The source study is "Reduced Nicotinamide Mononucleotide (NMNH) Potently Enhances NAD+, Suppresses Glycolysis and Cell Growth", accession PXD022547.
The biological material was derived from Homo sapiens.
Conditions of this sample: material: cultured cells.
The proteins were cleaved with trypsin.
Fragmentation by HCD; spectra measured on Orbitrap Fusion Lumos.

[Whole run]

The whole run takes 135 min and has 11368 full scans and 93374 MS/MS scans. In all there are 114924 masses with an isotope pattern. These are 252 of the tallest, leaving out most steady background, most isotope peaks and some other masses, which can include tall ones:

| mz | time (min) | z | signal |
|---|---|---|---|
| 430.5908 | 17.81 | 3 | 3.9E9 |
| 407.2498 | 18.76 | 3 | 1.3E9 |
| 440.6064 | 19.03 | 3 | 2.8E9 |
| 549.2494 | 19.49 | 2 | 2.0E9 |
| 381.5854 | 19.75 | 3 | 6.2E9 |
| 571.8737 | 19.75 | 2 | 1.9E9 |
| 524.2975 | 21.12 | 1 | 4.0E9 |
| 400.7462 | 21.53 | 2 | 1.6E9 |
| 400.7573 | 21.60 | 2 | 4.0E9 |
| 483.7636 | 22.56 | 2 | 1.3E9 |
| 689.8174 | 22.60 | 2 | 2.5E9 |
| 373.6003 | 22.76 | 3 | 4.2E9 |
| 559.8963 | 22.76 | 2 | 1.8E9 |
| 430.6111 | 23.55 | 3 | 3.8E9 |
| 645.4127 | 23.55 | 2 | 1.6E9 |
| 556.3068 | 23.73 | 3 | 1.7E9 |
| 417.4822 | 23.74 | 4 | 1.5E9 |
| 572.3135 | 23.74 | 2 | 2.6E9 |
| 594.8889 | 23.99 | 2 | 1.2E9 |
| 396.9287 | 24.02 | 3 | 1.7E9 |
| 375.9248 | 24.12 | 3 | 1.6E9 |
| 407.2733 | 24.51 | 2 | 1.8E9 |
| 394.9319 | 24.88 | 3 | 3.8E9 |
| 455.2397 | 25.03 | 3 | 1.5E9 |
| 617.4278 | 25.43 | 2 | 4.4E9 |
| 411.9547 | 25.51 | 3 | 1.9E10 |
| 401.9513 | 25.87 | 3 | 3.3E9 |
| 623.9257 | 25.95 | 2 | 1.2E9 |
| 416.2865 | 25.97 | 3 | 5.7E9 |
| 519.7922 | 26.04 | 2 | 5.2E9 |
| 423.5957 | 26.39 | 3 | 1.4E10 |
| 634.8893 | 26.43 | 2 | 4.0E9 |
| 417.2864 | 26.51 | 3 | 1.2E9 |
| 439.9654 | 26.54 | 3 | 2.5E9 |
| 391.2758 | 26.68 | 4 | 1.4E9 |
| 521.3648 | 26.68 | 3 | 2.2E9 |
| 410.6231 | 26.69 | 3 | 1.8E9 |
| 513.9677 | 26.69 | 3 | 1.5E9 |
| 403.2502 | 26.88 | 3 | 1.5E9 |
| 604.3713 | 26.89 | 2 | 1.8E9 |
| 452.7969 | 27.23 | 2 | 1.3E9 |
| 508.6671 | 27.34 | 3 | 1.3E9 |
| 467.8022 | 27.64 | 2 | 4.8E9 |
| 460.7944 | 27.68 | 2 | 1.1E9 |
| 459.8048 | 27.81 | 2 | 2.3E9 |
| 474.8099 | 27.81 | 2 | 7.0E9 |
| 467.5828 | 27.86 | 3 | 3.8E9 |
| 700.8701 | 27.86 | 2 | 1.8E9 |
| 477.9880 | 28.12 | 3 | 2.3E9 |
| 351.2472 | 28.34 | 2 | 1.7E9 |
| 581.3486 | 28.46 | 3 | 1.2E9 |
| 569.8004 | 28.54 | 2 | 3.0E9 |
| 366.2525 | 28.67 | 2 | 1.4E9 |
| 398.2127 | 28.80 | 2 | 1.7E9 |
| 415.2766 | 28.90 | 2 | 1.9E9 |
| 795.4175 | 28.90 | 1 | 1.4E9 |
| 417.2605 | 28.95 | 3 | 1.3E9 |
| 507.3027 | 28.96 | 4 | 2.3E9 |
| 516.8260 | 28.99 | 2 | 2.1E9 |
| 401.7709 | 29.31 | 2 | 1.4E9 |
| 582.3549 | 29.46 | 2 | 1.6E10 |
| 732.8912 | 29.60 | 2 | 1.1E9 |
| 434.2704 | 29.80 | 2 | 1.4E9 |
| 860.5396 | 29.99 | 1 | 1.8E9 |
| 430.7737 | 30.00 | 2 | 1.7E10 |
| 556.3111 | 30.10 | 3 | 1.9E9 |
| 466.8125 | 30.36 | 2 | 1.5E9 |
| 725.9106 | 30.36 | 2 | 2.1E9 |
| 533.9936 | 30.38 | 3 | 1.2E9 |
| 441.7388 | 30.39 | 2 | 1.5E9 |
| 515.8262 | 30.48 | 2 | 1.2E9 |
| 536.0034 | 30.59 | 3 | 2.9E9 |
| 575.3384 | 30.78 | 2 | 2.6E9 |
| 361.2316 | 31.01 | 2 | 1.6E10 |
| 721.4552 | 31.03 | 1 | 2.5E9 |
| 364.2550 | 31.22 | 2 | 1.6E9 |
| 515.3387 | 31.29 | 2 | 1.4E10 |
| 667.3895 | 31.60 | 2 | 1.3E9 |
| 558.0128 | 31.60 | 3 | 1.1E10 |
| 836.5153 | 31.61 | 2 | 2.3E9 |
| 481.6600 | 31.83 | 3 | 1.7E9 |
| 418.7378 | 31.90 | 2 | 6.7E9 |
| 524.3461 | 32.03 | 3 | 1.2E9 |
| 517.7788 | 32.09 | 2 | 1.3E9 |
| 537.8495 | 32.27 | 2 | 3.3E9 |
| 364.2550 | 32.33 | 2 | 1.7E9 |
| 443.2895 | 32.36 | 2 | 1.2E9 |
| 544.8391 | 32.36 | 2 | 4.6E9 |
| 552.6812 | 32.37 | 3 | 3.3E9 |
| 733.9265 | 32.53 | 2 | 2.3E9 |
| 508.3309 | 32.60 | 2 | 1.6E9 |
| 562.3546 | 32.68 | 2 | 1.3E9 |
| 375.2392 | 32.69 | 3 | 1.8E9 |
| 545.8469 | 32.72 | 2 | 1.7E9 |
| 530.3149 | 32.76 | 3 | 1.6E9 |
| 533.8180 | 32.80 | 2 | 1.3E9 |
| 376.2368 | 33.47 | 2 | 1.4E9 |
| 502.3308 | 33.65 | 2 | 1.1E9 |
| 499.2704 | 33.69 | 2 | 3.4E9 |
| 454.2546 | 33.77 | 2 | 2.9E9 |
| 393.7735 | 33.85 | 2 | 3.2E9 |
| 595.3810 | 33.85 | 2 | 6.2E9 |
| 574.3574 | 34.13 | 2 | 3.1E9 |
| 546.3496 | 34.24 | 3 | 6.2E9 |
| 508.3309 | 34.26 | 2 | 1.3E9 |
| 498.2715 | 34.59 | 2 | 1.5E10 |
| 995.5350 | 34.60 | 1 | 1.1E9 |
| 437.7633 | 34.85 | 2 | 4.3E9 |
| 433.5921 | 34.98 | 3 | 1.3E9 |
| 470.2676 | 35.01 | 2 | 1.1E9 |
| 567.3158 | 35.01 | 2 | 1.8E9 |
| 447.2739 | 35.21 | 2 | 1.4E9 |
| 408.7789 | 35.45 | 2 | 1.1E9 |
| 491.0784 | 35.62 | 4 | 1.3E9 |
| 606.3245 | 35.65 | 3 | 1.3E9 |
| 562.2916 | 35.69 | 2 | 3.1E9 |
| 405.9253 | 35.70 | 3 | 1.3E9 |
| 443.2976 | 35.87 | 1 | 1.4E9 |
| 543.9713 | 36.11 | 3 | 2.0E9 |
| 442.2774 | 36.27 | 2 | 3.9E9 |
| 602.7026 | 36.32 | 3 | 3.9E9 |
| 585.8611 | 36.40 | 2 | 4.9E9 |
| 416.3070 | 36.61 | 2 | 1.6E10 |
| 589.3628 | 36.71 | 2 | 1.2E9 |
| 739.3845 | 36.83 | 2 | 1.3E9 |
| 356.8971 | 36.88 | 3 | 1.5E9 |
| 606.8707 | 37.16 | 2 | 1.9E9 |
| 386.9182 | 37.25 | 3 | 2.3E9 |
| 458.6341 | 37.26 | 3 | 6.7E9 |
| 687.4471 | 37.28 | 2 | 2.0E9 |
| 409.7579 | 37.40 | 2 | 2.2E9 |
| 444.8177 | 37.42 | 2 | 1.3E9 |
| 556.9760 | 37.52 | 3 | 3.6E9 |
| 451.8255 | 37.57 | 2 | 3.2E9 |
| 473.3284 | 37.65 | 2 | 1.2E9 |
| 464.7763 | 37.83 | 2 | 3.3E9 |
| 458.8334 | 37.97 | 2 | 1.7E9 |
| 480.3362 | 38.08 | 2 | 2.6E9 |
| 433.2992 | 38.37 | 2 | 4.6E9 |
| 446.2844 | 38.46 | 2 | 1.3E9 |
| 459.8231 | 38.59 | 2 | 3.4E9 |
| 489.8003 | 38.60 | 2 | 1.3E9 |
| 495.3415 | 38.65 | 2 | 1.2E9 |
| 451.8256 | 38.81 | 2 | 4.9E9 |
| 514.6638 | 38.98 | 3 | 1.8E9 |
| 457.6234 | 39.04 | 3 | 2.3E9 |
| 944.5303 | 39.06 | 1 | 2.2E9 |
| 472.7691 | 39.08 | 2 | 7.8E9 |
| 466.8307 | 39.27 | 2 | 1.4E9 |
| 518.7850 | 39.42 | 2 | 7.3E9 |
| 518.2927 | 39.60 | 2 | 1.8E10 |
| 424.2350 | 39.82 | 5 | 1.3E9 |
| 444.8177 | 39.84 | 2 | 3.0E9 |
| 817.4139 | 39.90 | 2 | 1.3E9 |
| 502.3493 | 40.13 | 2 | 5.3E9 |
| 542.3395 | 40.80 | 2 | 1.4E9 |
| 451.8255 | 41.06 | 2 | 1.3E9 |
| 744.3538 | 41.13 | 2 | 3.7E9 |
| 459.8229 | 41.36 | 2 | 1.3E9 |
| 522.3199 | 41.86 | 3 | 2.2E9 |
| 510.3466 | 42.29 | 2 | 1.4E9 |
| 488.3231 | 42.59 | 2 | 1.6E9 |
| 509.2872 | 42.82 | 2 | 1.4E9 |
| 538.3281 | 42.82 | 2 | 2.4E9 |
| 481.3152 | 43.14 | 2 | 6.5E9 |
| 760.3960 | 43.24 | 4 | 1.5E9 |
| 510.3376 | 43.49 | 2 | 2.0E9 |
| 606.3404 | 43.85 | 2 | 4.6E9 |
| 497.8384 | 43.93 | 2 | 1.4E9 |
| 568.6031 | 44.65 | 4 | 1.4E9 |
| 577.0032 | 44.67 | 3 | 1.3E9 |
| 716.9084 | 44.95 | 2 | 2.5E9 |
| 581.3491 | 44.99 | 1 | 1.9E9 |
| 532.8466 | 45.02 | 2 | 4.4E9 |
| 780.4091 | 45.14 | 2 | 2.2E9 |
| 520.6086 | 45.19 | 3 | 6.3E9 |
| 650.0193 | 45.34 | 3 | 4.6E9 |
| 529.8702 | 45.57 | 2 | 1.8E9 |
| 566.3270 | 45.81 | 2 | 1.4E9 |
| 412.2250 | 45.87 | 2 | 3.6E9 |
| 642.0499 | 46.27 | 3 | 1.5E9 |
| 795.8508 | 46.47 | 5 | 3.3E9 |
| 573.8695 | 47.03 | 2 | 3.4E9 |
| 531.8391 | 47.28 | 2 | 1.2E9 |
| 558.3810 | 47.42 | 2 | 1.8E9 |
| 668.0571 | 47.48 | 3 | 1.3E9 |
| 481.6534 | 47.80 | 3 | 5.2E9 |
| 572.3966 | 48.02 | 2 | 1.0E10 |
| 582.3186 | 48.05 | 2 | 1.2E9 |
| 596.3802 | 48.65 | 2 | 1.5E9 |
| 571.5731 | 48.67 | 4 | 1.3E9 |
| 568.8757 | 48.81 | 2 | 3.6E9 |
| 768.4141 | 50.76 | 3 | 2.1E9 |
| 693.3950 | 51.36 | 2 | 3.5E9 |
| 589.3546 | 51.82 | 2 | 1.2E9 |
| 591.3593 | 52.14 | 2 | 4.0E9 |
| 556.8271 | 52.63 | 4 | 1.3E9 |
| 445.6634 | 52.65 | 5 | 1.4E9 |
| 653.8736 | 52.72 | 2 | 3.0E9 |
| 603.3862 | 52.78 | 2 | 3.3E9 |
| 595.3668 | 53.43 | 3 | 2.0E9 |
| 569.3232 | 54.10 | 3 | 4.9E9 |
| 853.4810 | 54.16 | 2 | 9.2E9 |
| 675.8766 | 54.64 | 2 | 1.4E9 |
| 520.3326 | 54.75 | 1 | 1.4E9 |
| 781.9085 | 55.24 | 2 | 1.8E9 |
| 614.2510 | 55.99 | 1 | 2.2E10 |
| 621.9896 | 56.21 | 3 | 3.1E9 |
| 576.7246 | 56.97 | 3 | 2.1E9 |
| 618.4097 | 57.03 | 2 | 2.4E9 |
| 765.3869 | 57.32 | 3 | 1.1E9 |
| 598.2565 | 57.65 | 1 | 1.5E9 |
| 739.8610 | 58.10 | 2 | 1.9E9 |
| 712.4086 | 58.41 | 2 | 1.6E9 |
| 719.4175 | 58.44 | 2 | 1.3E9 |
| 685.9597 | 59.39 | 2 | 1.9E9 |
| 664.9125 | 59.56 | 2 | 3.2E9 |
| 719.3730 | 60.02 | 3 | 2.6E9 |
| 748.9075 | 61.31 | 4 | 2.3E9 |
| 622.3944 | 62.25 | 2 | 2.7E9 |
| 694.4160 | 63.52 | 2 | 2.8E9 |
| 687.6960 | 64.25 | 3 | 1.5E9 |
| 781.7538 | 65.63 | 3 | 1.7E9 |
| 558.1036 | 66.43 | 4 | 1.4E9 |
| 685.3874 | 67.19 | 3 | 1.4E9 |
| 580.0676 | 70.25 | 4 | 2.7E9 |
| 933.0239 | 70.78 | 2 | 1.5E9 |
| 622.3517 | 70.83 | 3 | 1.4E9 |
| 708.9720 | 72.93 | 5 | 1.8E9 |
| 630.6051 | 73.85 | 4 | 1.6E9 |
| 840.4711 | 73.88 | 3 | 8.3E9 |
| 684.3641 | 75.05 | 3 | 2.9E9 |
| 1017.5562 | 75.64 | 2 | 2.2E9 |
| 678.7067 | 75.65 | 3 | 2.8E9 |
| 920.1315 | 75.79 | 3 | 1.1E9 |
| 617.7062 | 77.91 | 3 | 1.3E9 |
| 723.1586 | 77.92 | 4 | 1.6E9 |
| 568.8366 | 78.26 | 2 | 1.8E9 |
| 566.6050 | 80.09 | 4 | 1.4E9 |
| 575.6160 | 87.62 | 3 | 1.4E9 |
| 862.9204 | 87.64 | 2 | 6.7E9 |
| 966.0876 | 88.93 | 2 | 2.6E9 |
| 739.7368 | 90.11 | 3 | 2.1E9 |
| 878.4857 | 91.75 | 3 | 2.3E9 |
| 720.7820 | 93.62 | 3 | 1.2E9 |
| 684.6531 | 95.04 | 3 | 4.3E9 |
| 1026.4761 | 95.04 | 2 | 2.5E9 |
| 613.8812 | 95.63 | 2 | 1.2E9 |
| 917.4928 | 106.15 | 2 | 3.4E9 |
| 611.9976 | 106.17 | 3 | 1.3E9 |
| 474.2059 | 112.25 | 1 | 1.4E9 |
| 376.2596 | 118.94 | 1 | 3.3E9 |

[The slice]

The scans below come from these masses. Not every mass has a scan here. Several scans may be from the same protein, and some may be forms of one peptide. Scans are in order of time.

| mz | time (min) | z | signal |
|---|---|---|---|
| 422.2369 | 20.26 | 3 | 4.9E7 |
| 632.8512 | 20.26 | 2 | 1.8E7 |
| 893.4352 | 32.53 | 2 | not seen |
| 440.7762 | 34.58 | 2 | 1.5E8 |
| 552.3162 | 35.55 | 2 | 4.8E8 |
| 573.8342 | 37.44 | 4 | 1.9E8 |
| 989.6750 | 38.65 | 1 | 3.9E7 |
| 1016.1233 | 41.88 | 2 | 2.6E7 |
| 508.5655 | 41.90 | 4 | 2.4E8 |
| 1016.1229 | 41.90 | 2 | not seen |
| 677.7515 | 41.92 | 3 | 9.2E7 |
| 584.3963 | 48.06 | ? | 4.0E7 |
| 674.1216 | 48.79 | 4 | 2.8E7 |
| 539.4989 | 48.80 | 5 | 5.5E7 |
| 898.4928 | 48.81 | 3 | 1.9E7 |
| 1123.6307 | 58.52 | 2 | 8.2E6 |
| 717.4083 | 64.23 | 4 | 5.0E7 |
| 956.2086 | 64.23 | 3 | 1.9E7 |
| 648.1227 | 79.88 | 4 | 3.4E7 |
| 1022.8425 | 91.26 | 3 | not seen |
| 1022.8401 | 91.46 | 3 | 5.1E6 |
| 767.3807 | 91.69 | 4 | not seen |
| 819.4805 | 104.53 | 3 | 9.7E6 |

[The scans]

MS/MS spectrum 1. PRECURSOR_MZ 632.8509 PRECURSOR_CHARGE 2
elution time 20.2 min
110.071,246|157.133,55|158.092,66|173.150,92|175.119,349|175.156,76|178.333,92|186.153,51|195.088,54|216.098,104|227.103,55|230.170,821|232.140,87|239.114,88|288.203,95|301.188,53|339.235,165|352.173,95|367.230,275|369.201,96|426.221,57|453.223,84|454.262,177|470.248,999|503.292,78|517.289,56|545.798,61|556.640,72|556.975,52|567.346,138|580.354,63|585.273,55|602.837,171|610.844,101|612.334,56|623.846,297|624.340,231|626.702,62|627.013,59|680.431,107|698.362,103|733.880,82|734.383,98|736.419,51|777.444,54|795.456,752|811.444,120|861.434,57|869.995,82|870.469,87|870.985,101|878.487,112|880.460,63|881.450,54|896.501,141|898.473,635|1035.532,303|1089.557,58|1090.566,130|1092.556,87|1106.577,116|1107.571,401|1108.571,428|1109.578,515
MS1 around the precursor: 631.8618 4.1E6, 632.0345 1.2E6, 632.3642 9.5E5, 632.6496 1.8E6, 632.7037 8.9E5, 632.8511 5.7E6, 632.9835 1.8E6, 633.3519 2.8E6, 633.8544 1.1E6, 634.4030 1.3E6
Ranking: {"(+229.16)-HSILDTHGR": "high, 99%"}
Protein: Isoform C15orf38-AP3S2 of Arpin (ARPIN, Q7Z6K5-2) (or a close relative)
Annotated peaks: 110.071 (H immonium), 158.092 (y1-NH3), 175.119 (y1), 195.088 (internal HG), 230.170 (whole tag), 232.140 (y2), 239.114 (internal TH), 339.235 (a1), 352.173 (y3-NH3), 367.230 (b1), 369.201 (y3), 453.223 (y4-NH3), 454.262 (b2), 470.248 (y4), 517.289 (b7++), 545.798 (b8++), 567.346 (b3), 585.273 (y5), 623.846 (p-H2O++), 624.340 (p-NH3++), 680.431 (b4), 698.362 (y6), 777.444 (b5-H2O), 795.456 (b5), 811.444 (y7), 878.487 (b6-H2O), 880.460 (y8-H2O), 881.450 (y8-NH3), 896.501 (b6), 898.473 (y8)

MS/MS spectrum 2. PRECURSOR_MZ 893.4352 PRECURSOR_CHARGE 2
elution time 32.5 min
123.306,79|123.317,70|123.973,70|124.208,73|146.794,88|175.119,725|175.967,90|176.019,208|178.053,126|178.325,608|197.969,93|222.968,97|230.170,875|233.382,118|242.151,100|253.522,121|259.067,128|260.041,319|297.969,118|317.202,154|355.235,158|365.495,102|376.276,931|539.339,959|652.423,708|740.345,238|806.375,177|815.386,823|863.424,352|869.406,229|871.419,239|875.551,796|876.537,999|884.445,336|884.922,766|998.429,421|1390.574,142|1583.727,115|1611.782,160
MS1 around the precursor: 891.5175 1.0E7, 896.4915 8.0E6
Ranking: {"(+229.16)-SMYEEEINETRR": "fairly high, 90%"}
Protein: Lamin-B1 (LMNB1, P20700)
Annotated peaks: 175.119 (y1), 230.170 (whole tag), 317.202 (b1), 740.345 (b4), 806.375 (b11++), 884.922 (p-NH3++), 998.429 (b6)

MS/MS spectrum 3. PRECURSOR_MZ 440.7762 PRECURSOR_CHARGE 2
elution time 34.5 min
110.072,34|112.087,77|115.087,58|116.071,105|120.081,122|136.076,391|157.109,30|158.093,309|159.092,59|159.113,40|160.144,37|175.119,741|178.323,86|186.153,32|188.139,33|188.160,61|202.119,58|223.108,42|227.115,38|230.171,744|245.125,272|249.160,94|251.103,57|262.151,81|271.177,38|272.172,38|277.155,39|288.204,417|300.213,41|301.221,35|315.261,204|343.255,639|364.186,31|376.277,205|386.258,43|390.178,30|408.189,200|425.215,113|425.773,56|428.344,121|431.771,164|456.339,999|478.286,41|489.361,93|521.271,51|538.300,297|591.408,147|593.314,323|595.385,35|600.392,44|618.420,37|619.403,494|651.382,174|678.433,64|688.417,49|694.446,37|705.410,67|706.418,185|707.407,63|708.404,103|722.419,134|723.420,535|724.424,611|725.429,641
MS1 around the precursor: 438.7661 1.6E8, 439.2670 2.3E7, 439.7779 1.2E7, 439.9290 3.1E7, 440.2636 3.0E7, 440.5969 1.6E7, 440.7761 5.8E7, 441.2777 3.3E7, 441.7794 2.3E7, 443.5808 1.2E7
Ranking: not identified

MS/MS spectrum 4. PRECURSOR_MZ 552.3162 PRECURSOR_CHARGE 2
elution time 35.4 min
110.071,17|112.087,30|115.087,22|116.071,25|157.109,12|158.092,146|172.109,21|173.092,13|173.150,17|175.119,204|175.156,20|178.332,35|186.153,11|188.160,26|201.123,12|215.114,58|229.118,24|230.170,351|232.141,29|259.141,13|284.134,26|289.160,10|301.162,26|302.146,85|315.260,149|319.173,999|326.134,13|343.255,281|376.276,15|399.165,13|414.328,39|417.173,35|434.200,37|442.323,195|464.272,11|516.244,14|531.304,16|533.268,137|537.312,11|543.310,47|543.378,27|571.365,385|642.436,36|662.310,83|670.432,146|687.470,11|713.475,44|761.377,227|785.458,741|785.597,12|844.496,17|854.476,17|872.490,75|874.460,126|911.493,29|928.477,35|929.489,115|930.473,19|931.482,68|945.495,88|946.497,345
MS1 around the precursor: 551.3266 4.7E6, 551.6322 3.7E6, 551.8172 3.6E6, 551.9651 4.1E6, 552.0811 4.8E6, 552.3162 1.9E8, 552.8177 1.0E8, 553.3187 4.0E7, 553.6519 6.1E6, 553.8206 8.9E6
Ranking: {"(+229.16)-LVEVDSGR": "high, 99%"}
Protein: Lamin-B1 (LMNB1, P20700)
Annotated peaks: 112.087 (R-NH3 immonium), 157.109 (y1-H2O), 158.092 (y1-NH3), 175.119 (y1), 201.123 (internal VE-CO), 215.114 (y2-NH3), 229.118 (internal VE), 230.170 (whole tag), 232.141 (y2), 301.162 (y3-H2O), 302.146 (y3-NH3), 315.260 (a1), 319.173 (y3), 343.255 (b1), 414.328 (a2), 417.173 (y4-NH3), 434.200 (y4), 442.323 (b2), 516.244 (y5-NH3), 533.268 (y5), 543.310 (p-H2O++), 571.365 (b3), 642.436 (a4), 662.310 (y6), 670.432 (b4), 761.377 (y7), 785.458 (b5), 844.496 (a6), 854.476 (b6-H2O), 872.490 (b6)

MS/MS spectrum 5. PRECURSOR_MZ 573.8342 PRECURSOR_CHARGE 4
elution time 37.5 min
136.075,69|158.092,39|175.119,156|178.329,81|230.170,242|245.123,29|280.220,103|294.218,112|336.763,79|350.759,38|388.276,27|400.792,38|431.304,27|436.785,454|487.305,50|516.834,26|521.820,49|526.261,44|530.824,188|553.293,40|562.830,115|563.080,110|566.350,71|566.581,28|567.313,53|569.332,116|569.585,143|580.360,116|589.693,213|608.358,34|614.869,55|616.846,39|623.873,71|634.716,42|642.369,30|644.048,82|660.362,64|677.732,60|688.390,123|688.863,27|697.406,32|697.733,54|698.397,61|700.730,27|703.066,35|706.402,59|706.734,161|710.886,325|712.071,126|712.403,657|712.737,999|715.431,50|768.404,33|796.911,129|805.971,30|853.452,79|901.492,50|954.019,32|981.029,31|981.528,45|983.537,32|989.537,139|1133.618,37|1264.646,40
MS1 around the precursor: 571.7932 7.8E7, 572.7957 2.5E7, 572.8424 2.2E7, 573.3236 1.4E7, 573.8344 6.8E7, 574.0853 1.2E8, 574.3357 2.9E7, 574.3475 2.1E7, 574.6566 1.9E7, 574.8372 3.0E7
Ranking: {"(+229.16)-K(+229.16)IGDTSVSYK(+229.16)YTSR": "high, 99%"}
Protein: Lamin-B1 (LMNB1, P20700)
Annotated peaks: 136.075 (Y immonium), 158.092 (y1-NH3), 175.119 (y1), 230.170 (whole tag), 245.123 (y2-NH3), 294.218 (b1++), 350.759 (b2++), 436.785 (b4++), 487.305 (b5++), 521.820 (b6-H2O++), 526.261 (y4), 530.824 (b6++), 567.313 (y7++), 569.332 (p-H2O++++), 569.585 (p-NH3++++), 580.360 (b7++), 589.693 (b10+++), 608.358 (internal SYK(+229.16)), 614.869 (b8-H2O++), 616.846 (y8++), 623.873 (b8++), 644.048 (b11+++), 660.362 (y9++), 677.732 (b12+++), 706.734 (b13+++), 710.886 (y10++), 768.404 (y11++), 796.911 (y12++), 853.452 (y13++), 1133.618 (y7)

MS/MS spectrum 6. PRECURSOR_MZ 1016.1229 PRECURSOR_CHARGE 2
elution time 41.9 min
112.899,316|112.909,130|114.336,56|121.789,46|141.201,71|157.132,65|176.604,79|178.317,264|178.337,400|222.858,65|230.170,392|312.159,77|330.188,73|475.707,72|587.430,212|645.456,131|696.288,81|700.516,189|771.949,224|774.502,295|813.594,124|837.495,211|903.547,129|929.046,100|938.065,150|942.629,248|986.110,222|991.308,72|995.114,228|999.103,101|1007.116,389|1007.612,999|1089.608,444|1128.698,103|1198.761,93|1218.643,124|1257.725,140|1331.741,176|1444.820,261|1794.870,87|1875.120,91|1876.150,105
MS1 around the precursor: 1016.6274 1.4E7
Ranking: {"(+229.16)-K(+229.16)LLEGEEERLK(+229.16)": "high, 99%"}
Protein: Lamin-B1 (LMNB1, P20700) (or a close relative)
Annotated peaks: 230.170 (whole tag), 587.430 (b1), 645.456 (y3), 700.516 (b2), 771.949 (b9++), 774.502 (y4), 813.594 (b3), 903.547 (y5), 942.629 (b4), 1007.116 (p-H2O++), 1007.612 (p-NH3++), 1089.608 (y7), 1128.698 (b6), 1218.643 (y8), 1257.725 (b7), 1331.741 (y9), 1444.820 (y10)

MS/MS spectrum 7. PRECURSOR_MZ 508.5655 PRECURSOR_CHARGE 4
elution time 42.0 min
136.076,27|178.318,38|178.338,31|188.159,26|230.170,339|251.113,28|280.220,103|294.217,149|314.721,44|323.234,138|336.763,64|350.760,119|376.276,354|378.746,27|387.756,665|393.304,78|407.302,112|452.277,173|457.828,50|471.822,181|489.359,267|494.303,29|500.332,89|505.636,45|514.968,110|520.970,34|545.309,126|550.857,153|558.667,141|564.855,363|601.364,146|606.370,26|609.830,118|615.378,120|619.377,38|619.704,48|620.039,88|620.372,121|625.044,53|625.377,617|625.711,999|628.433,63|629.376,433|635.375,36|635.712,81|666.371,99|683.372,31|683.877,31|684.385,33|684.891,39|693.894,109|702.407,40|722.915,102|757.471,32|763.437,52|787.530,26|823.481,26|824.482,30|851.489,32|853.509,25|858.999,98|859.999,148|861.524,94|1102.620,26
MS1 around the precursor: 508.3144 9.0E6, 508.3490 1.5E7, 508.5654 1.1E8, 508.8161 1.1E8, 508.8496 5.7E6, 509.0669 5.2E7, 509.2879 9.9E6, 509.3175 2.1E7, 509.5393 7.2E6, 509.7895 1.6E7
Ranking: {"(+229.16)-K(+229.16)LLEGEEERLK(+229.16)": "high, 99%"}
Protein: Lamin-B1 (LMNB1, P20700) (or a close relative)
Annotated peaks: 230.170 (whole tag), 294.217 (b1++), 314.721 (y3-NH3++), 323.234 (y3++), 350.760 (b2++), 376.276 (y1), 378.746 (y4-H2O++), 387.756 (y4++), 407.302 (b3++), 452.277 (y5++), 471.822 (b4++), 489.359 (y2), 500.332 (b5++), 514.968 (b9+++), 545.309 (y7++), 564.855 (b6++), 609.830 (y8++), 620.372 (b7-H2O++), 628.433 (y3-NH3), 629.376 (b7++), 666.371 (y9++), 684.891 (b8-H2O++), 693.894 (b8++), 722.915 (y10++), 757.471 (y4-NH3), 763.437 (b9-NH3++)

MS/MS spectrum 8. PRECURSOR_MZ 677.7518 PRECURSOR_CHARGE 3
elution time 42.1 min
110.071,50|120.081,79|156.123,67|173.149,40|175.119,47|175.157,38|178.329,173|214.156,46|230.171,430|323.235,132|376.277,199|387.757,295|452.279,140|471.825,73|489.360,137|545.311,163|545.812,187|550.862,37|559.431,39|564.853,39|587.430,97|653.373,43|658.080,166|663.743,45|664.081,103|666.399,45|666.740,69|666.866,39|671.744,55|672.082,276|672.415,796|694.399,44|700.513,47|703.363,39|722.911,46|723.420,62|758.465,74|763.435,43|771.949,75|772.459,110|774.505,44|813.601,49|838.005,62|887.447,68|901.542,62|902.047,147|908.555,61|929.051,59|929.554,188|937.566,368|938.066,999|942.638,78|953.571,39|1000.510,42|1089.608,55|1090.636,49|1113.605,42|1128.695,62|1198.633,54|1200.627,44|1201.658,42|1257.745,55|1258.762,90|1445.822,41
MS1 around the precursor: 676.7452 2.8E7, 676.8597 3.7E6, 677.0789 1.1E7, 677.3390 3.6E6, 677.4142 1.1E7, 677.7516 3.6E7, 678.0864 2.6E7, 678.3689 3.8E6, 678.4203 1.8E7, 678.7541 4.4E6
The same neutral mass as scan 7, in a different charge state and at about the same time. Shared peaks include scan 7's b6++, y1, y2, y3++, y4++, y5++, y7++ and y10++.
Ranking: {"(+229.16)-K(+229.16)LLEGEEERLK(+229.16)": "high, 99%"}
Protein: Lamin-B1 (LMNB1, P20700) (or a close relative)
Annotated peaks: 230.171 (whole tag), 323.235 (y3++), 376.277 (y1), 387.757 (y4++), 452.279 (y5++), 471.825 (b4++), 489.360 (y2), 545.311 (y7++), 545.812 (y7++ isotope), 559.431 (a1), 564.853 (b6++), 587.430 (b1), 671.744 (p-H2O+++), 672.082 (p-NH3+++), 700.513 (b2), 722.911 (y10++), 763.435 (b9-NH3++), 771.949 (b9++), 774.505 (y4), 813.601 (b3), 942.638 (b4), 1089.608 (y7), 1128.695 (b6), 1200.627 (y8-H2O), 1257.745 (b7)

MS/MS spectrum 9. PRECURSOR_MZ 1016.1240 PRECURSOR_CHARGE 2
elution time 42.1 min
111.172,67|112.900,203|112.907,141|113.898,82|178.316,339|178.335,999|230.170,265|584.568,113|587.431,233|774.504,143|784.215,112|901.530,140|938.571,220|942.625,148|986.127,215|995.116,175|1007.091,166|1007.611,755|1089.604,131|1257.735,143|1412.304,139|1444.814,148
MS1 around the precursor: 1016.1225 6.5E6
Same neutral mass as scan 8, at another charge and at about the same time. Shared peaks include that scan's b1, b4, b7, y4 and y7.
Ranking: {"(+229.16)-K(+229.16)LLEGEEERLK(+229.16)": "fairly high, 90%"}
Protein: Lamin-B1 (LMNB1, P20700) (or a close relative)
Annotated peaks: 230.170 (whole tag), 587.431 (b1), 774.504 (y4), 942.625 (b4), 1007.611 (p-NH3++), 1089.604 (y7), 1257.735 (b7), 1444.814 (y10)

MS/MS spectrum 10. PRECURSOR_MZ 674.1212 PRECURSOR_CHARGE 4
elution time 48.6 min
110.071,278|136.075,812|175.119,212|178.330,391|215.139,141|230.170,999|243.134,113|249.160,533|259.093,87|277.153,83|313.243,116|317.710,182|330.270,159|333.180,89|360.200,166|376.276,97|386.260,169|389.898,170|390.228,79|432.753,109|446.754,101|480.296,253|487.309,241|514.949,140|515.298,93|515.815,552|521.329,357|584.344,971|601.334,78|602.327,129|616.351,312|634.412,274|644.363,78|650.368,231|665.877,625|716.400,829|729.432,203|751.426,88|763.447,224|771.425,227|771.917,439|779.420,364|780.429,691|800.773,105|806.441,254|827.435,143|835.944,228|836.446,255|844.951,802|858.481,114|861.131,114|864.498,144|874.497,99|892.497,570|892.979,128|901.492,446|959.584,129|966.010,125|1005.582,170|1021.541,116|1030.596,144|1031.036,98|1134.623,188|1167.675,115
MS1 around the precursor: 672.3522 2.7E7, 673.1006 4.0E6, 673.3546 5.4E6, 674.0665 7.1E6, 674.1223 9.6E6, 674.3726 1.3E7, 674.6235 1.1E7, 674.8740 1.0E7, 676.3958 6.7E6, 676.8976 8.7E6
Ranking: {"LYK(+229.16)EELEQTYHAK(+229.16)LENAR": "high, 99%"}
Protein: Lamin-B1 (LMNB1, P20700)
Annotated peaks: 110.071 (H immonium), 136.075 (Y immonium), 175.119 (y1), 215.139 (internal EL-CO), 230.170 (whole tag), 243.134 (internal EL), 249.160 (a2), 259.093 (internal EE), 277.153 (b2), 317.710 (b3++), 360.200 (y3), 389.898 (y8+++), 446.754 (b5++), 480.296 (y6++), 487.309 (internal K(+229.16)E), 515.815 (y7++), 521.329 (internal YK(+229.16)), 584.344 (y8++), 601.334 (y13+++), 602.327 (y5), 616.351 (internal K(+229.16)EE), 634.412 (b3), 650.368 (internal YK(+229.16)E), 665.877 (y9++), 716.400 (y10++), 729.432 (internal K(+229.16)EEL), 771.425 (y11-H2O++), 771.917 (y11-NH3++), 779.420 (internal YK(+229.16)EE), 780.429 (y11++), 806.441 (y16+++), 835.944 (y12-H2O++), 836.446 (y12-H2O++ isotope), 844.951 (y12++), 864.498 (a5), 892.497 (b5), 892.979 (y13-NH3++), 901.492 (y13++), 959.584 (y6), 966.010 (y14++), 1005.582 (b6), 1134.623 (b7), 1167.675 (y8)

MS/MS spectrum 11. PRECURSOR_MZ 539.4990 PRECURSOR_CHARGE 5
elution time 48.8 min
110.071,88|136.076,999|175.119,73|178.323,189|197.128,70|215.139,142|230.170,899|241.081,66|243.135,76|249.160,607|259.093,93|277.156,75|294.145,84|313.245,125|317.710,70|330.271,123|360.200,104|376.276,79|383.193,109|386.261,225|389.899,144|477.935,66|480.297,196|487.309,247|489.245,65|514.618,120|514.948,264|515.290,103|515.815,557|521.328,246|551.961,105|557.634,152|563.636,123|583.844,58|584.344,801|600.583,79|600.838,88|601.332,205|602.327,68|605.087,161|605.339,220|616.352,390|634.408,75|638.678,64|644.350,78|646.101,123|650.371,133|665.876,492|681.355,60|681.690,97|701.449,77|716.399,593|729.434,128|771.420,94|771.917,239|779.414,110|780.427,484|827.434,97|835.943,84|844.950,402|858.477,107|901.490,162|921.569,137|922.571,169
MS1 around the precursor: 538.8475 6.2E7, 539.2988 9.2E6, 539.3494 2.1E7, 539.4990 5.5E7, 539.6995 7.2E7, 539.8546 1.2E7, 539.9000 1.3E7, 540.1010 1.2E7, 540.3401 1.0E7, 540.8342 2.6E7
Same neutral mass as scan 10, in a different charge state and at about the same time. Recurring here: scan 10's y8++, y8+++, y9++, y10++, y11++, y12++, y13++ and y13+++.
Ranking: {"LYK(+229.16)EELEQTYHAK(+229.16)LENAR": "high, 99%"}
Protein: Lamin-B1 (LMNB1, P20700)
Annotated peaks: 110.071 (H immonium), 136.076 (Y immonium), 175.119 (y1), 215.139 (internal EL-CO), 230.170 (whole tag), 241.081 (internal EE-H2O), 243.135 (internal EL), 249.160 (a2), 259.093 (internal EE), 277.156 (b2), 317.710 (b3++), 360.200 (y3), 389.899 (y8+++), 477.935 (y10+++), 480.297 (y6++), 487.309 (internal K(+229.16)E), 489.245 (y4), 515.815 (y7++), 521.328 (internal YK(+229.16)), 563.636 (y12+++), 584.344 (y8++), 601.332 (y13+++), 602.327 (y5), 616.352 (internal K(+229.16)EE), 634.408 (b3), 644.350 (y14+++), 650.371 (internal YK(+229.16)E), 665.876 (y9++), 716.399 (y10++), 729.434 (internal K(+229.16)EEL), 771.420 (y11-H2O++), 771.917 (y11-NH3++), 779.414 (internal YK(+229.16)EE), 780.427 (y11++), 835.943 (y12-H2O++), 844.950 (y12++), 901.490 (y13++)

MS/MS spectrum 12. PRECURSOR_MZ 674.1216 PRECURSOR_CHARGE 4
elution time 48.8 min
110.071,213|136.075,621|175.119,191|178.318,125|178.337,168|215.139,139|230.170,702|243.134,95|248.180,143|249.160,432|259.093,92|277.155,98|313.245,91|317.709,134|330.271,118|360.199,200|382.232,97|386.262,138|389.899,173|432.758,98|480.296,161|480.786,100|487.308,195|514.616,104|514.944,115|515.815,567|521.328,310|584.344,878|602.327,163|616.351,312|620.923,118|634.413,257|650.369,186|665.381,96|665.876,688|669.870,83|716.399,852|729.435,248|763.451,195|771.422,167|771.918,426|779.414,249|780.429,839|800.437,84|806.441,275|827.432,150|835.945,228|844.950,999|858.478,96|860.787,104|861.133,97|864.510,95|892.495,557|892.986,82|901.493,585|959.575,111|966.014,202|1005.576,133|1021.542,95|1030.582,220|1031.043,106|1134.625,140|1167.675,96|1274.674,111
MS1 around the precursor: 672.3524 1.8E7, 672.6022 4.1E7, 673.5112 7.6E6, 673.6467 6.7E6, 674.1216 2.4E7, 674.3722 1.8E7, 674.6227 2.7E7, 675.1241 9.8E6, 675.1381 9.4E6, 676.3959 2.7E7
Same neutral mass as scan 11, in a different charge state and at about the same time. Shared peaks include that scan's y7++, y8++, y8+++, y9++, y10++, y11++, y12++ and y13++.
Ranking: {"LYK(+229.16)EELEQTYHAK(+229.16)LENAR": "high, 99%"}
Protein: Lamin-B1 (LMNB1, P20700)
Annotated peaks: 110.071 (H immonium), 136.075 (Y immonium), 175.119 (y1), 215.139 (internal EL-CO), 230.170 (whole tag), 243.134 (internal EL), 249.160 (a2), 259.093 (internal EE), 277.155 (b2), 317.709 (b3++), 360.199 (y3), 382.232 (b4++), 389.899 (y8+++), 480.296 (y6++), 487.308 (internal K(+229.16)E), 515.815 (y7++), 521.328 (internal YK(+229.16)), 584.344 (y8++), 602.327 (y5), 616.351 (internal K(+229.16)EE), 634.413 (b3), 650.369 (internal YK(+229.16)E), 665.876 (y9++), 669.870 (p-NH3++++), 716.399 (y10++), 729.435 (internal K(+229.16)EEL), 763.451 (b4), 771.422 (y11-H2O++), 771.918 (y11-NH3++), 779.414 (internal YK(+229.16)EE), 780.429 (y11++), 806.441 (y16+++), 835.945 (y12-H2O++), 844.950 (y12++), 892.495 (b5), 892.986 (y13-NH3++), 901.493 (y13++), 959.575 (y6), 966.014 (y14++), 1005.576 (b6), 1134.625 (b7), 1167.675 (y8)

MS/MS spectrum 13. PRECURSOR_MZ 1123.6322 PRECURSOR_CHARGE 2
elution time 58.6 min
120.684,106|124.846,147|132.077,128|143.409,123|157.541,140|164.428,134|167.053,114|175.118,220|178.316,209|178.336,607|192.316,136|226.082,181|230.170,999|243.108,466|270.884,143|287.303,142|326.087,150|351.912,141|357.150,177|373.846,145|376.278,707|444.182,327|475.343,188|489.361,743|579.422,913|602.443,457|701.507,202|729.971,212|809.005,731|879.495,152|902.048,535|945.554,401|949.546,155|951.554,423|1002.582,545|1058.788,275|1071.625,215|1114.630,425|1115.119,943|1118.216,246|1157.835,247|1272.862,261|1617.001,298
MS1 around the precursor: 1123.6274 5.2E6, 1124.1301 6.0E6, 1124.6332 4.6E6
Ranking: {"NQNSWGTGEDVK(+229.16)VILK(+229.16)": "high, 99%"}
Protein: Lamin-B1 (LMNB1, P20700)
Annotated peaks: 226.082 (b2-NH3), 230.170 (whole tag), 243.108 (b2), 357.150 (b3), 376.278 (y1), 444.182 (b4), 489.361 (y2), 602.443 (y3), 701.507 (y4), 729.971 (y9++), 809.005 (y11++), 902.048 (y12++), 945.554 (y13++), 1002.582 (y14++), 1058.788 (y5), 1114.630 (p-H2O++), 1115.119 (p-NH3++), 1157.835 (y6), 1272.862 (y7), 1617.001 (y11)

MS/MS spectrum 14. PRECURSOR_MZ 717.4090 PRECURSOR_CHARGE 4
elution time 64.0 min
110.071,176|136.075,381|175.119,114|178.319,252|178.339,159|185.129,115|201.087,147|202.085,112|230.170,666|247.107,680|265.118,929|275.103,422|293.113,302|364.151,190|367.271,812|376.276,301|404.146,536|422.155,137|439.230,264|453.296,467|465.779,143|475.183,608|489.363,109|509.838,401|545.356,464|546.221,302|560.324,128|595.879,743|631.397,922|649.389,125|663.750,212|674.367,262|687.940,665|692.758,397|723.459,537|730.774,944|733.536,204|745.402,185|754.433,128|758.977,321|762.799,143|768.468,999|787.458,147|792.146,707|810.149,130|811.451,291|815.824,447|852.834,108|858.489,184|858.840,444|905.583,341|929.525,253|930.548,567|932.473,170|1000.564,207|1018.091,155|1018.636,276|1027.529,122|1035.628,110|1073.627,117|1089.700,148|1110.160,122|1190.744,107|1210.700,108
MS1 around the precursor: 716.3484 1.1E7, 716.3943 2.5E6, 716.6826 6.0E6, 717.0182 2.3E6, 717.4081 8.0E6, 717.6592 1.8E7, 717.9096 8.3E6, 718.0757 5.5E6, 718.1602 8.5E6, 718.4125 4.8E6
Ranking: {"EYEAALNSK(+229.16)DAALATALGDK(+229.16)K(+229.16)": "high, 99%"}
Protein: Lamin-B1 (LMNB1, P20700)
Annotated peaks: 136.075 (Y immonium), 185.129 (internal AL), 201.087 (internal EA), 230.170 (whole tag), 265.118 (a2), 275.103 (b2-H2O), 293.113 (b2), 364.151 (internal YEA), 367.271 (y2++), 376.276 (y1), 404.146 (b3-H2O), 422.155 (b3), 453.296 (y4++), 475.183 (b4-H2O), 509.838 (y5++), 545.356 (y6++), 546.221 (b5-H2O), 560.324 (internal SK(+229.16)D), 595.879 (y7++), 631.397 (y8++), 663.750 (y13+++), 674.367 (internal NSK(+229.16)D), 687.940 (y9++), 692.758 (y14+++), 723.459 (y10++), 730.774 (y15+++), 733.536 (y2), 758.977 (y11++), 768.468 (y16+++), 792.146 (y17+++), 815.824 (y18+++), 858.840 (y19+++), 905.583 (y4), 1089.700 (y6), 1190.744 (y7)

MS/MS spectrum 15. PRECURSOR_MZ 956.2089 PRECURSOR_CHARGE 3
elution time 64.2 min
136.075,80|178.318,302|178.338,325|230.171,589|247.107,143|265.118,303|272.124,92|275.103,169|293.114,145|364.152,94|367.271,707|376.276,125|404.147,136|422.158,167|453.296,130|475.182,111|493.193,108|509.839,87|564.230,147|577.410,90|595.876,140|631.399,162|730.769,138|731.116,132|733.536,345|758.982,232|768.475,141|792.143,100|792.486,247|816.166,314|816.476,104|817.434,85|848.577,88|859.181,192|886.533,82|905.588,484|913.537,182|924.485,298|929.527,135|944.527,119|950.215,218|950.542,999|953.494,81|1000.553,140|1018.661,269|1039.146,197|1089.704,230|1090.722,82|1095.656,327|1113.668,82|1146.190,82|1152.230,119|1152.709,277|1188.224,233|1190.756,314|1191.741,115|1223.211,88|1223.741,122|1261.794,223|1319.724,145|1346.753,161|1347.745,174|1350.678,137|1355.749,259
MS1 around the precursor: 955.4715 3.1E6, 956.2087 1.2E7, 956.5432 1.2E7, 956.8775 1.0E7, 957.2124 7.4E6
The same neutral mass as scan 14, in a different charge state and at about the same time. Shared peaks include scan 14's y4, y4++, y5++, y6, y7, y7++, y8++ and y11++.
Ranking: {"EYEAALNSK(+229.16)DAALATALGDK(+229.16)K(+229.16)": "high, 99%"}
Protein: Lamin-B1 (LMNB1, P20700)
Annotated peaks: 136.075 (Y immonium), 230.171 (whole tag), 265.118 (a2), 272.124 (internal EAA), 275.103 (b2-H2O), 293.114 (b2), 364.152 (internal YEA), 367.271 (y2++), 376.276 (y1), 404.147 (b3-H2O), 422.158 (b3), 453.296 (y4++), 475.182 (b4-H2O), 493.193 (b4), 509.839 (y5++), 564.230 (b5), 595.876 (y7++), 631.399 (y8++), 733.536 (y2), 758.982 (y11++), 905.588 (y4), 950.215 (p-H2O+++), 950.542 (p-NH3+++), 1018.661 (y5), 1089.704 (y6), 1095.656 (y15++), 1190.756 (y7), 1261.794 (y8), 1350.678 (b10)

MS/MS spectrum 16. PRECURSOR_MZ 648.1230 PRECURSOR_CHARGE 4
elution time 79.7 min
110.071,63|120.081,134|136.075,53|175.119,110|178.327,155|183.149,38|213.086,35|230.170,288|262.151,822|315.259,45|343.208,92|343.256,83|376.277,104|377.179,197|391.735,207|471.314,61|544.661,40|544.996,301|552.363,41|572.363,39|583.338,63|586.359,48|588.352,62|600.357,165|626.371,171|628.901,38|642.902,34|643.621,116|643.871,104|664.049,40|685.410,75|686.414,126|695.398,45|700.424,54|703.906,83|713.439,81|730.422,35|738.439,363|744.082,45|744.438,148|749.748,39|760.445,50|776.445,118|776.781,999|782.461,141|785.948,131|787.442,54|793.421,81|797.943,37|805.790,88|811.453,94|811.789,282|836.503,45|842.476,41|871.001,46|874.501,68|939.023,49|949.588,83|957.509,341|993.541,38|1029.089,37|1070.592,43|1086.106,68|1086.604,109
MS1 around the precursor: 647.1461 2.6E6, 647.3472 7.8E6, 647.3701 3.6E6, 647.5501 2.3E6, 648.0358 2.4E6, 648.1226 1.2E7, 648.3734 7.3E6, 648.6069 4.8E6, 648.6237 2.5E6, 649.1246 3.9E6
Ranking: {"(+229.16)-IQELEDLLAK(+229.16)EK(+229.16)DN(+0.98)SR": "high, 99%"}
Protein: Lamin-B1 (LMNB1, P20700)
Annotated peaks: 175.119 (y1), 230.170 (whole tag), 262.151 (y2), 315.259 (a1), 343.256 (b1), 377.179 (y3), 471.314 (b2), 544.996 (y10+++), 572.363 (a3), 583.338 (y11+++), 600.357 (b3), 643.621 (p-H2O++++), 643.871 (p-NH3++++), 664.049 (y13+++), 695.398 (y8-NH3++), 703.906 (y8++), 713.439 (b4), 738.439 (b13+++), 749.748 (y15+++), 760.445 (y9++), 776.781 (b14+++), 805.790 (b15+++), 842.476 (b5), 874.501 (y11++), 939.023 (y12++), 957.509 (b6), 1070.592 (b7)

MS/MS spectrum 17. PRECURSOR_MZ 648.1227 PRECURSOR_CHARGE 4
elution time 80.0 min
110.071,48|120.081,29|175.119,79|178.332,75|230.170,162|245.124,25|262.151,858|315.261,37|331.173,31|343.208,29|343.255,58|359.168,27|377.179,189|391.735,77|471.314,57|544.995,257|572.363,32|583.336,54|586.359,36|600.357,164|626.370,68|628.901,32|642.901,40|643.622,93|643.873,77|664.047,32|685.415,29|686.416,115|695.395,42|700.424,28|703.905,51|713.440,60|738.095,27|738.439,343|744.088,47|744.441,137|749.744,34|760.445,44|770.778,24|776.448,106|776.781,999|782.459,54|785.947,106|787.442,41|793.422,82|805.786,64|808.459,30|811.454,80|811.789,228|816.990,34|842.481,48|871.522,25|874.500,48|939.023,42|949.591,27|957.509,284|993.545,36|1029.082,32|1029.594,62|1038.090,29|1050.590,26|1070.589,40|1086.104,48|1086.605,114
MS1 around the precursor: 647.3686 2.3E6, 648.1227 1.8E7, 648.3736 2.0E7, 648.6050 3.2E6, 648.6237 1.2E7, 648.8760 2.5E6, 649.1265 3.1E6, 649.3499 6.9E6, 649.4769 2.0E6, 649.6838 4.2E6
The same precursor as scan 16 and at about the same time. Shared peaks include that scan's y8++, y9++, y10+++, y11++, y11+++, y12++, y13+++ and y15+++.
Ranking: {"(+229.16)-IQELEDLLAK(+229.16)EK(+229.16)DN(+0.98)SR": "high, 99%"}
Protein: Lamin-B1 (LMNB1, P20700)
Annotated peaks: 175.119 (y1), 230.170 (whole tag), 245.124 (y2-NH3), 262.151 (y2), 315.261 (a1), 343.255 (b1), 359.168 (y3-H2O), 377.179 (y3), 471.314 (b2), 544.995 (y10+++), 572.363 (a3), 583.336 (y11+++), 600.357 (b3), 643.622 (p-H2O++++), 643.873 (p-NH3++++), 664.047 (y13+++), 695.395 (y8-NH3++), 703.905 (y8++), 713.440 (b4), 738.439 (b13+++), 749.744 (y15+++), 760.445 (y9++), 776.781 (b14+++), 805.786 (b15+++), 816.990 (y10++), 842.481 (b5), 874.500 (y11++), 939.023 (y12++), 957.509 (b6), 1070.589 (b7)

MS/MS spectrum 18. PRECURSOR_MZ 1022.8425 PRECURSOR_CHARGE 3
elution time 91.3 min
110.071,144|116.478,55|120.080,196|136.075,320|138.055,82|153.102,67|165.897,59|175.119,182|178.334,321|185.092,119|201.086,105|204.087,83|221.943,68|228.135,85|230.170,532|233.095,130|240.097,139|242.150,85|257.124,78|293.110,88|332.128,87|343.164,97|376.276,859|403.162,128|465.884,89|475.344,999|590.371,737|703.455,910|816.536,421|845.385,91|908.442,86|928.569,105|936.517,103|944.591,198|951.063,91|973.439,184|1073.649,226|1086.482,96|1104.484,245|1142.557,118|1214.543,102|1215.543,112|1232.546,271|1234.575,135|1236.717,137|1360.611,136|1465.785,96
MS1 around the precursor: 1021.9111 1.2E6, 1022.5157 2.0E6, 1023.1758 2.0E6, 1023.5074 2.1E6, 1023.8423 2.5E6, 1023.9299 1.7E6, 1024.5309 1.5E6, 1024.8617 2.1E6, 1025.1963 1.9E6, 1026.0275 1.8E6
Ranking: {"EMAEIRDQMQQQLNDYEQLLDVK(+229.16)": "high, 99%"}
Protein: Lamin-B1 (LMNB1, P20700)
Annotated peaks: 136.075 (Y immonium), 201.086 (internal AE), 228.135 (internal LN), 230.170 (whole tag), 233.095 (a2), 242.150 (internal QL), 257.124 (internal QQ), 332.128 (b3), 343.164 (internal LND), 376.276 (y1), 475.344 (y2), 590.371 (y3), 703.455 (y4), 816.536 (y5), 845.385 (b7), 944.591 (y6), 973.439 (b8), 1073.649 (y7), 1086.482 (b9-H2O), 1104.484 (b9), 1214.543 (b10-H2O), 1215.543 (b10-H2O isotope), 1232.546 (b10), 1236.717 (y8), 1360.611 (b11), 1465.785 (y10)

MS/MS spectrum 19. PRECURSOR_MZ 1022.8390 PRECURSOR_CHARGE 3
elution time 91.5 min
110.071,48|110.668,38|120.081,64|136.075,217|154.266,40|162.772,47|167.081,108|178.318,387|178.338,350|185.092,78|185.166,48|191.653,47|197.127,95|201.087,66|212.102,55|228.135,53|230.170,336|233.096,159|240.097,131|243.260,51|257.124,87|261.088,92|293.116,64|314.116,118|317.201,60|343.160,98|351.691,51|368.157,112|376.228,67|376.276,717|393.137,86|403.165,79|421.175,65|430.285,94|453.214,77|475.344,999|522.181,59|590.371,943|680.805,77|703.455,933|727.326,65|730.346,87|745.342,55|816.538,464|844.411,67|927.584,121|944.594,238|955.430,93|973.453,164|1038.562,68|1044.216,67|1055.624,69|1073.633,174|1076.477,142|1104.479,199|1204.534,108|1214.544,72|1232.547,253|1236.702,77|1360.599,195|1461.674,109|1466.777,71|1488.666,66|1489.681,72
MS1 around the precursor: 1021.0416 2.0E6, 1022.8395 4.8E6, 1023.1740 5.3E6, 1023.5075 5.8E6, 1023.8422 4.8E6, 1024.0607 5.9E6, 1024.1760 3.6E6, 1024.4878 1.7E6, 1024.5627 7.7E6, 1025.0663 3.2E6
The same precursor as scan 18 and at about the same time. Shared peaks include that scan's y1, y2, y3, y4, y5, y6, y7 and y8.
Ranking: {"EMAEIRDQMQQQLNDYEQLLDVK(+229.16)": "high, 99%"}
Protein: Lamin-B1 (LMNB1, P20700)
Annotated peaks: 136.075 (Y immonium), 201.087 (internal AE), 228.135 (internal LN), 230.170 (whole tag), 233.096 (a2), 257.124 (internal QQ), 261.088 (b2), 293.116 (internal YE), 314.116 (b3-H2O), 343.160 (internal LND), 376.276 (y1), 393.137 (internal NDY), 421.175 (internal YEQ), 475.344 (y2), 522.181 (internal NDYE), 590.371 (y3), 680.805 (b11++), 703.455 (y4), 730.346 (b6), 816.538 (y5), 927.584 (y6-NH3), 944.594 (y6), 955.430 (b8-H2O), 973.453 (b8), 1055.624 (y7-H2O), 1073.633 (y7), 1104.479 (b9), 1214.544 (b10-H2O), 1232.547 (b10), 1236.702 (y8), 1360.599 (b11), 1488.666 (b12), 1489.681 (b12 isotope)

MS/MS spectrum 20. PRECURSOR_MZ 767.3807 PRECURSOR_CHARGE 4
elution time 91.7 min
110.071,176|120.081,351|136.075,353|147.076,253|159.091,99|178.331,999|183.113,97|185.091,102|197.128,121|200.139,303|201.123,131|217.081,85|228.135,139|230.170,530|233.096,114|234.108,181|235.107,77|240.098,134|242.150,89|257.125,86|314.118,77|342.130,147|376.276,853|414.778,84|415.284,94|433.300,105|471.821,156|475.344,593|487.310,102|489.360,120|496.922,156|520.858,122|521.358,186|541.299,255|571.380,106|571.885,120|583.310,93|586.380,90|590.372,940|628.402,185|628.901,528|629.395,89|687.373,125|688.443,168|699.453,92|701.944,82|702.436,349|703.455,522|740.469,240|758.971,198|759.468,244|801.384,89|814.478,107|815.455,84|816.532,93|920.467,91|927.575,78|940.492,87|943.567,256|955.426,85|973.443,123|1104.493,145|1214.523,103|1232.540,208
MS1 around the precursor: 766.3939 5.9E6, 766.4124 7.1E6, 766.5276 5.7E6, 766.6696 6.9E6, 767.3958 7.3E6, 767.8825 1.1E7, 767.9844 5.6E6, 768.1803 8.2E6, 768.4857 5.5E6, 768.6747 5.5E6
The same neutral mass as scan 19, at another charge and at about the same time. Recurring here: scan 19's b8, b10, y1, y2, y3, y4 and y5.
Ranking: {"EMAEIRDQMQQQLNDYEQLLDVK(+229.16)": "fairly high, 90%"}
Protein: Lamin-B1 (LMNB1, P20700)
Annotated peaks: 136.075 (Y immonium), 230.170 (whole tag), 233.096 (a2), 314.118 (b3-H2O), 376.276 (y1), 475.344 (y2), 590.372 (y3), 703.455 (y4), 816.532 (y5), 927.575 (y6-NH3), 955.426 (b8-H2O), 973.443 (b8), 1214.523 (b10-H2O), 1232.540 (b10)

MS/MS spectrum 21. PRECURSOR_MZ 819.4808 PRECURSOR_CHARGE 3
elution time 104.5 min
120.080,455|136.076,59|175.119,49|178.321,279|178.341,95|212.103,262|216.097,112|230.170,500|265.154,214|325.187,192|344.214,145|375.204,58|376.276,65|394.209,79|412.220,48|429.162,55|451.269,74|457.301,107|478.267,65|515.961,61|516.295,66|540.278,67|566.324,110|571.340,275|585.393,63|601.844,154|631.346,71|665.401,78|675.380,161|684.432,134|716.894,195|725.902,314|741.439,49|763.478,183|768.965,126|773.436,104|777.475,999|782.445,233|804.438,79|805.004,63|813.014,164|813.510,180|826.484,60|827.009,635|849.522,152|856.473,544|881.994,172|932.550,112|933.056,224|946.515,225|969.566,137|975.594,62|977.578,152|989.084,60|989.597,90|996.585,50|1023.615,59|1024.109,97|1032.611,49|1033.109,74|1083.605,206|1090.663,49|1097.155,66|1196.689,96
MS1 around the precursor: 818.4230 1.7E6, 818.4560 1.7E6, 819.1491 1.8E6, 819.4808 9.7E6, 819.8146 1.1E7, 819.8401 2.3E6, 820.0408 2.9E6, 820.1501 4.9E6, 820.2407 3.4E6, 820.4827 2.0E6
Ranking: {"(+229.16)-NINIGDLNIK(+229.16)VPNLSQFV": "high, 99%"}
Protein: Isoform C15orf38-AP3S2 of Arpin (ARPIN, Q7Z6K5-2) (or a close relative)
Annotated peaks: 120.080 (F immonium), 212.103 (internal PN), 216.097 (internal SQ), 230.170 (whole tag), 265.154 (y2), 325.187 (internal PNL), 344.214 (b1), 375.204 (y3-H2O), 412.220 (internal PNLS), 457.301 (b2), 540.278 (internal PNLSQ), 571.340 (b3), 585.393 (internal NIK(+229.16)), 684.432 (b4), 741.439 (b5), 768.965 (b10-NH3++), 777.475 (b10++), 804.438 (y7), 827.009 (b11++), 856.473 (b6), 932.550 (b13++), 933.056 (b13++ isotope), 969.566 (b7), 989.084 (b14++), 1023.615 (b15-H2O++), 1024.109 (b15-NH3++), 1032.611 (b15++), 1033.109 (b15++ isotope), 1083.605 (b8), 1196.689 (b9)

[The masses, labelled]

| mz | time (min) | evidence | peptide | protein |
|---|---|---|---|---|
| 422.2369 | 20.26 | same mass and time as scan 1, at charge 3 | (+229.16)-HSILDTHGR | ARPIN (or a close relative) |
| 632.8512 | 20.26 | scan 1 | (+229.16)-HSILDTHGR | ARPIN (or a close relative) |
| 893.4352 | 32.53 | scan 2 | (+229.16)-SMYEEEINETRR | LMNB1 |
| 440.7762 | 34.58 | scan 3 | unassigned | - |
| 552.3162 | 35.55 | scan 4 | (+229.16)-LVEVDSGR | LMNB1 |
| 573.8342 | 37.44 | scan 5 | (+229.16)-K(+229.16)IGDTSVSYK(+229.16)YTSR | LMNB1 |
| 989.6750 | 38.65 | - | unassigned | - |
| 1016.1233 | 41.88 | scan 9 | (+229.16)-K(+229.16)LLEGEEERLK(+229.16) | LMNB1 (or a close relative) |
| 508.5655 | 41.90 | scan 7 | (+229.16)-K(+229.16)LLEGEEERLK(+229.16) | LMNB1 (or a close relative) |
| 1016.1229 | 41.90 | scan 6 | (+229.16)-K(+229.16)LLEGEEERLK(+229.16) | LMNB1 (or a close relative) |
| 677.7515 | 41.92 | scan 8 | (+229.16)-K(+229.16)LLEGEEERLK(+229.16) | LMNB1 (or a close relative) |
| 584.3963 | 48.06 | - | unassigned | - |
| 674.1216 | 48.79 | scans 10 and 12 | LYK(+229.16)EELEQTYHAK(+229.16)LENAR | LMNB1 |
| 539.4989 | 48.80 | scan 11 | LYK(+229.16)EELEQTYHAK(+229.16)LENAR | LMNB1 |
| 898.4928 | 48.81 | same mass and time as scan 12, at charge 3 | LYK(+229.16)EELEQTYHAK(+229.16)LENAR | LMNB1 |
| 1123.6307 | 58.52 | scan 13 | NQNSWGTGEDVK(+229.16)VILK(+229.16) | LMNB1 |
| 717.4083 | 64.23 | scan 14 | EYEAALNSK(+229.16)DAALATALGDK(+229.16)K(+229.16) | LMNB1 |
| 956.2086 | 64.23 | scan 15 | EYEAALNSK(+229.16)DAALATALGDK(+229.16)K(+229.16) | LMNB1 |
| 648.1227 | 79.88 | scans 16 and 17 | (+229.16)-IQELEDLLAK(+229.16)EK(+229.16)DN(+0.98)SR | LMNB1 |
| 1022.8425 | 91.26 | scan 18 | EMAEIRDQMQQQLNDYEQLLDVK(+229.16) | LMNB1 |
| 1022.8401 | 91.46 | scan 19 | EMAEIRDQMQQQLNDYEQLLDVK(+229.16) | LMNB1 |
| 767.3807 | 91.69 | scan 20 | EMAEIRDQMQQQLNDYEQLLDVK(+229.16) | LMNB1 |
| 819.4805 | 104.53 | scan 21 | (+229.16)-NINIGDLNIK(+229.16)VPNLSQFV | ARPIN (or a close relative) |

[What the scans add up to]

- Scans 1 and 21: 2 peptides of Isoform C15orf38-AP3S2 of Arpin (ARPIN, Q7Z6K5-2). These scans cover residues 47-55 and 377-394 of its 394 residues. Each could also come from a close relative.
- Scans 2, 4, 5, 6, 7, 8, 9, 10, 11, 12, 13, 14, 15, 16, 17, 18, 19 and 20: 9 peptides of Lamin-B1 (LMNB1, P20700). These scans cover residues 137-157, 210-221, 227-234, 259-276, 321-336, 345-367, 379-389, 474-487 and 517-532 of its 586 residues. 1 of the peptides could also come from a close relative.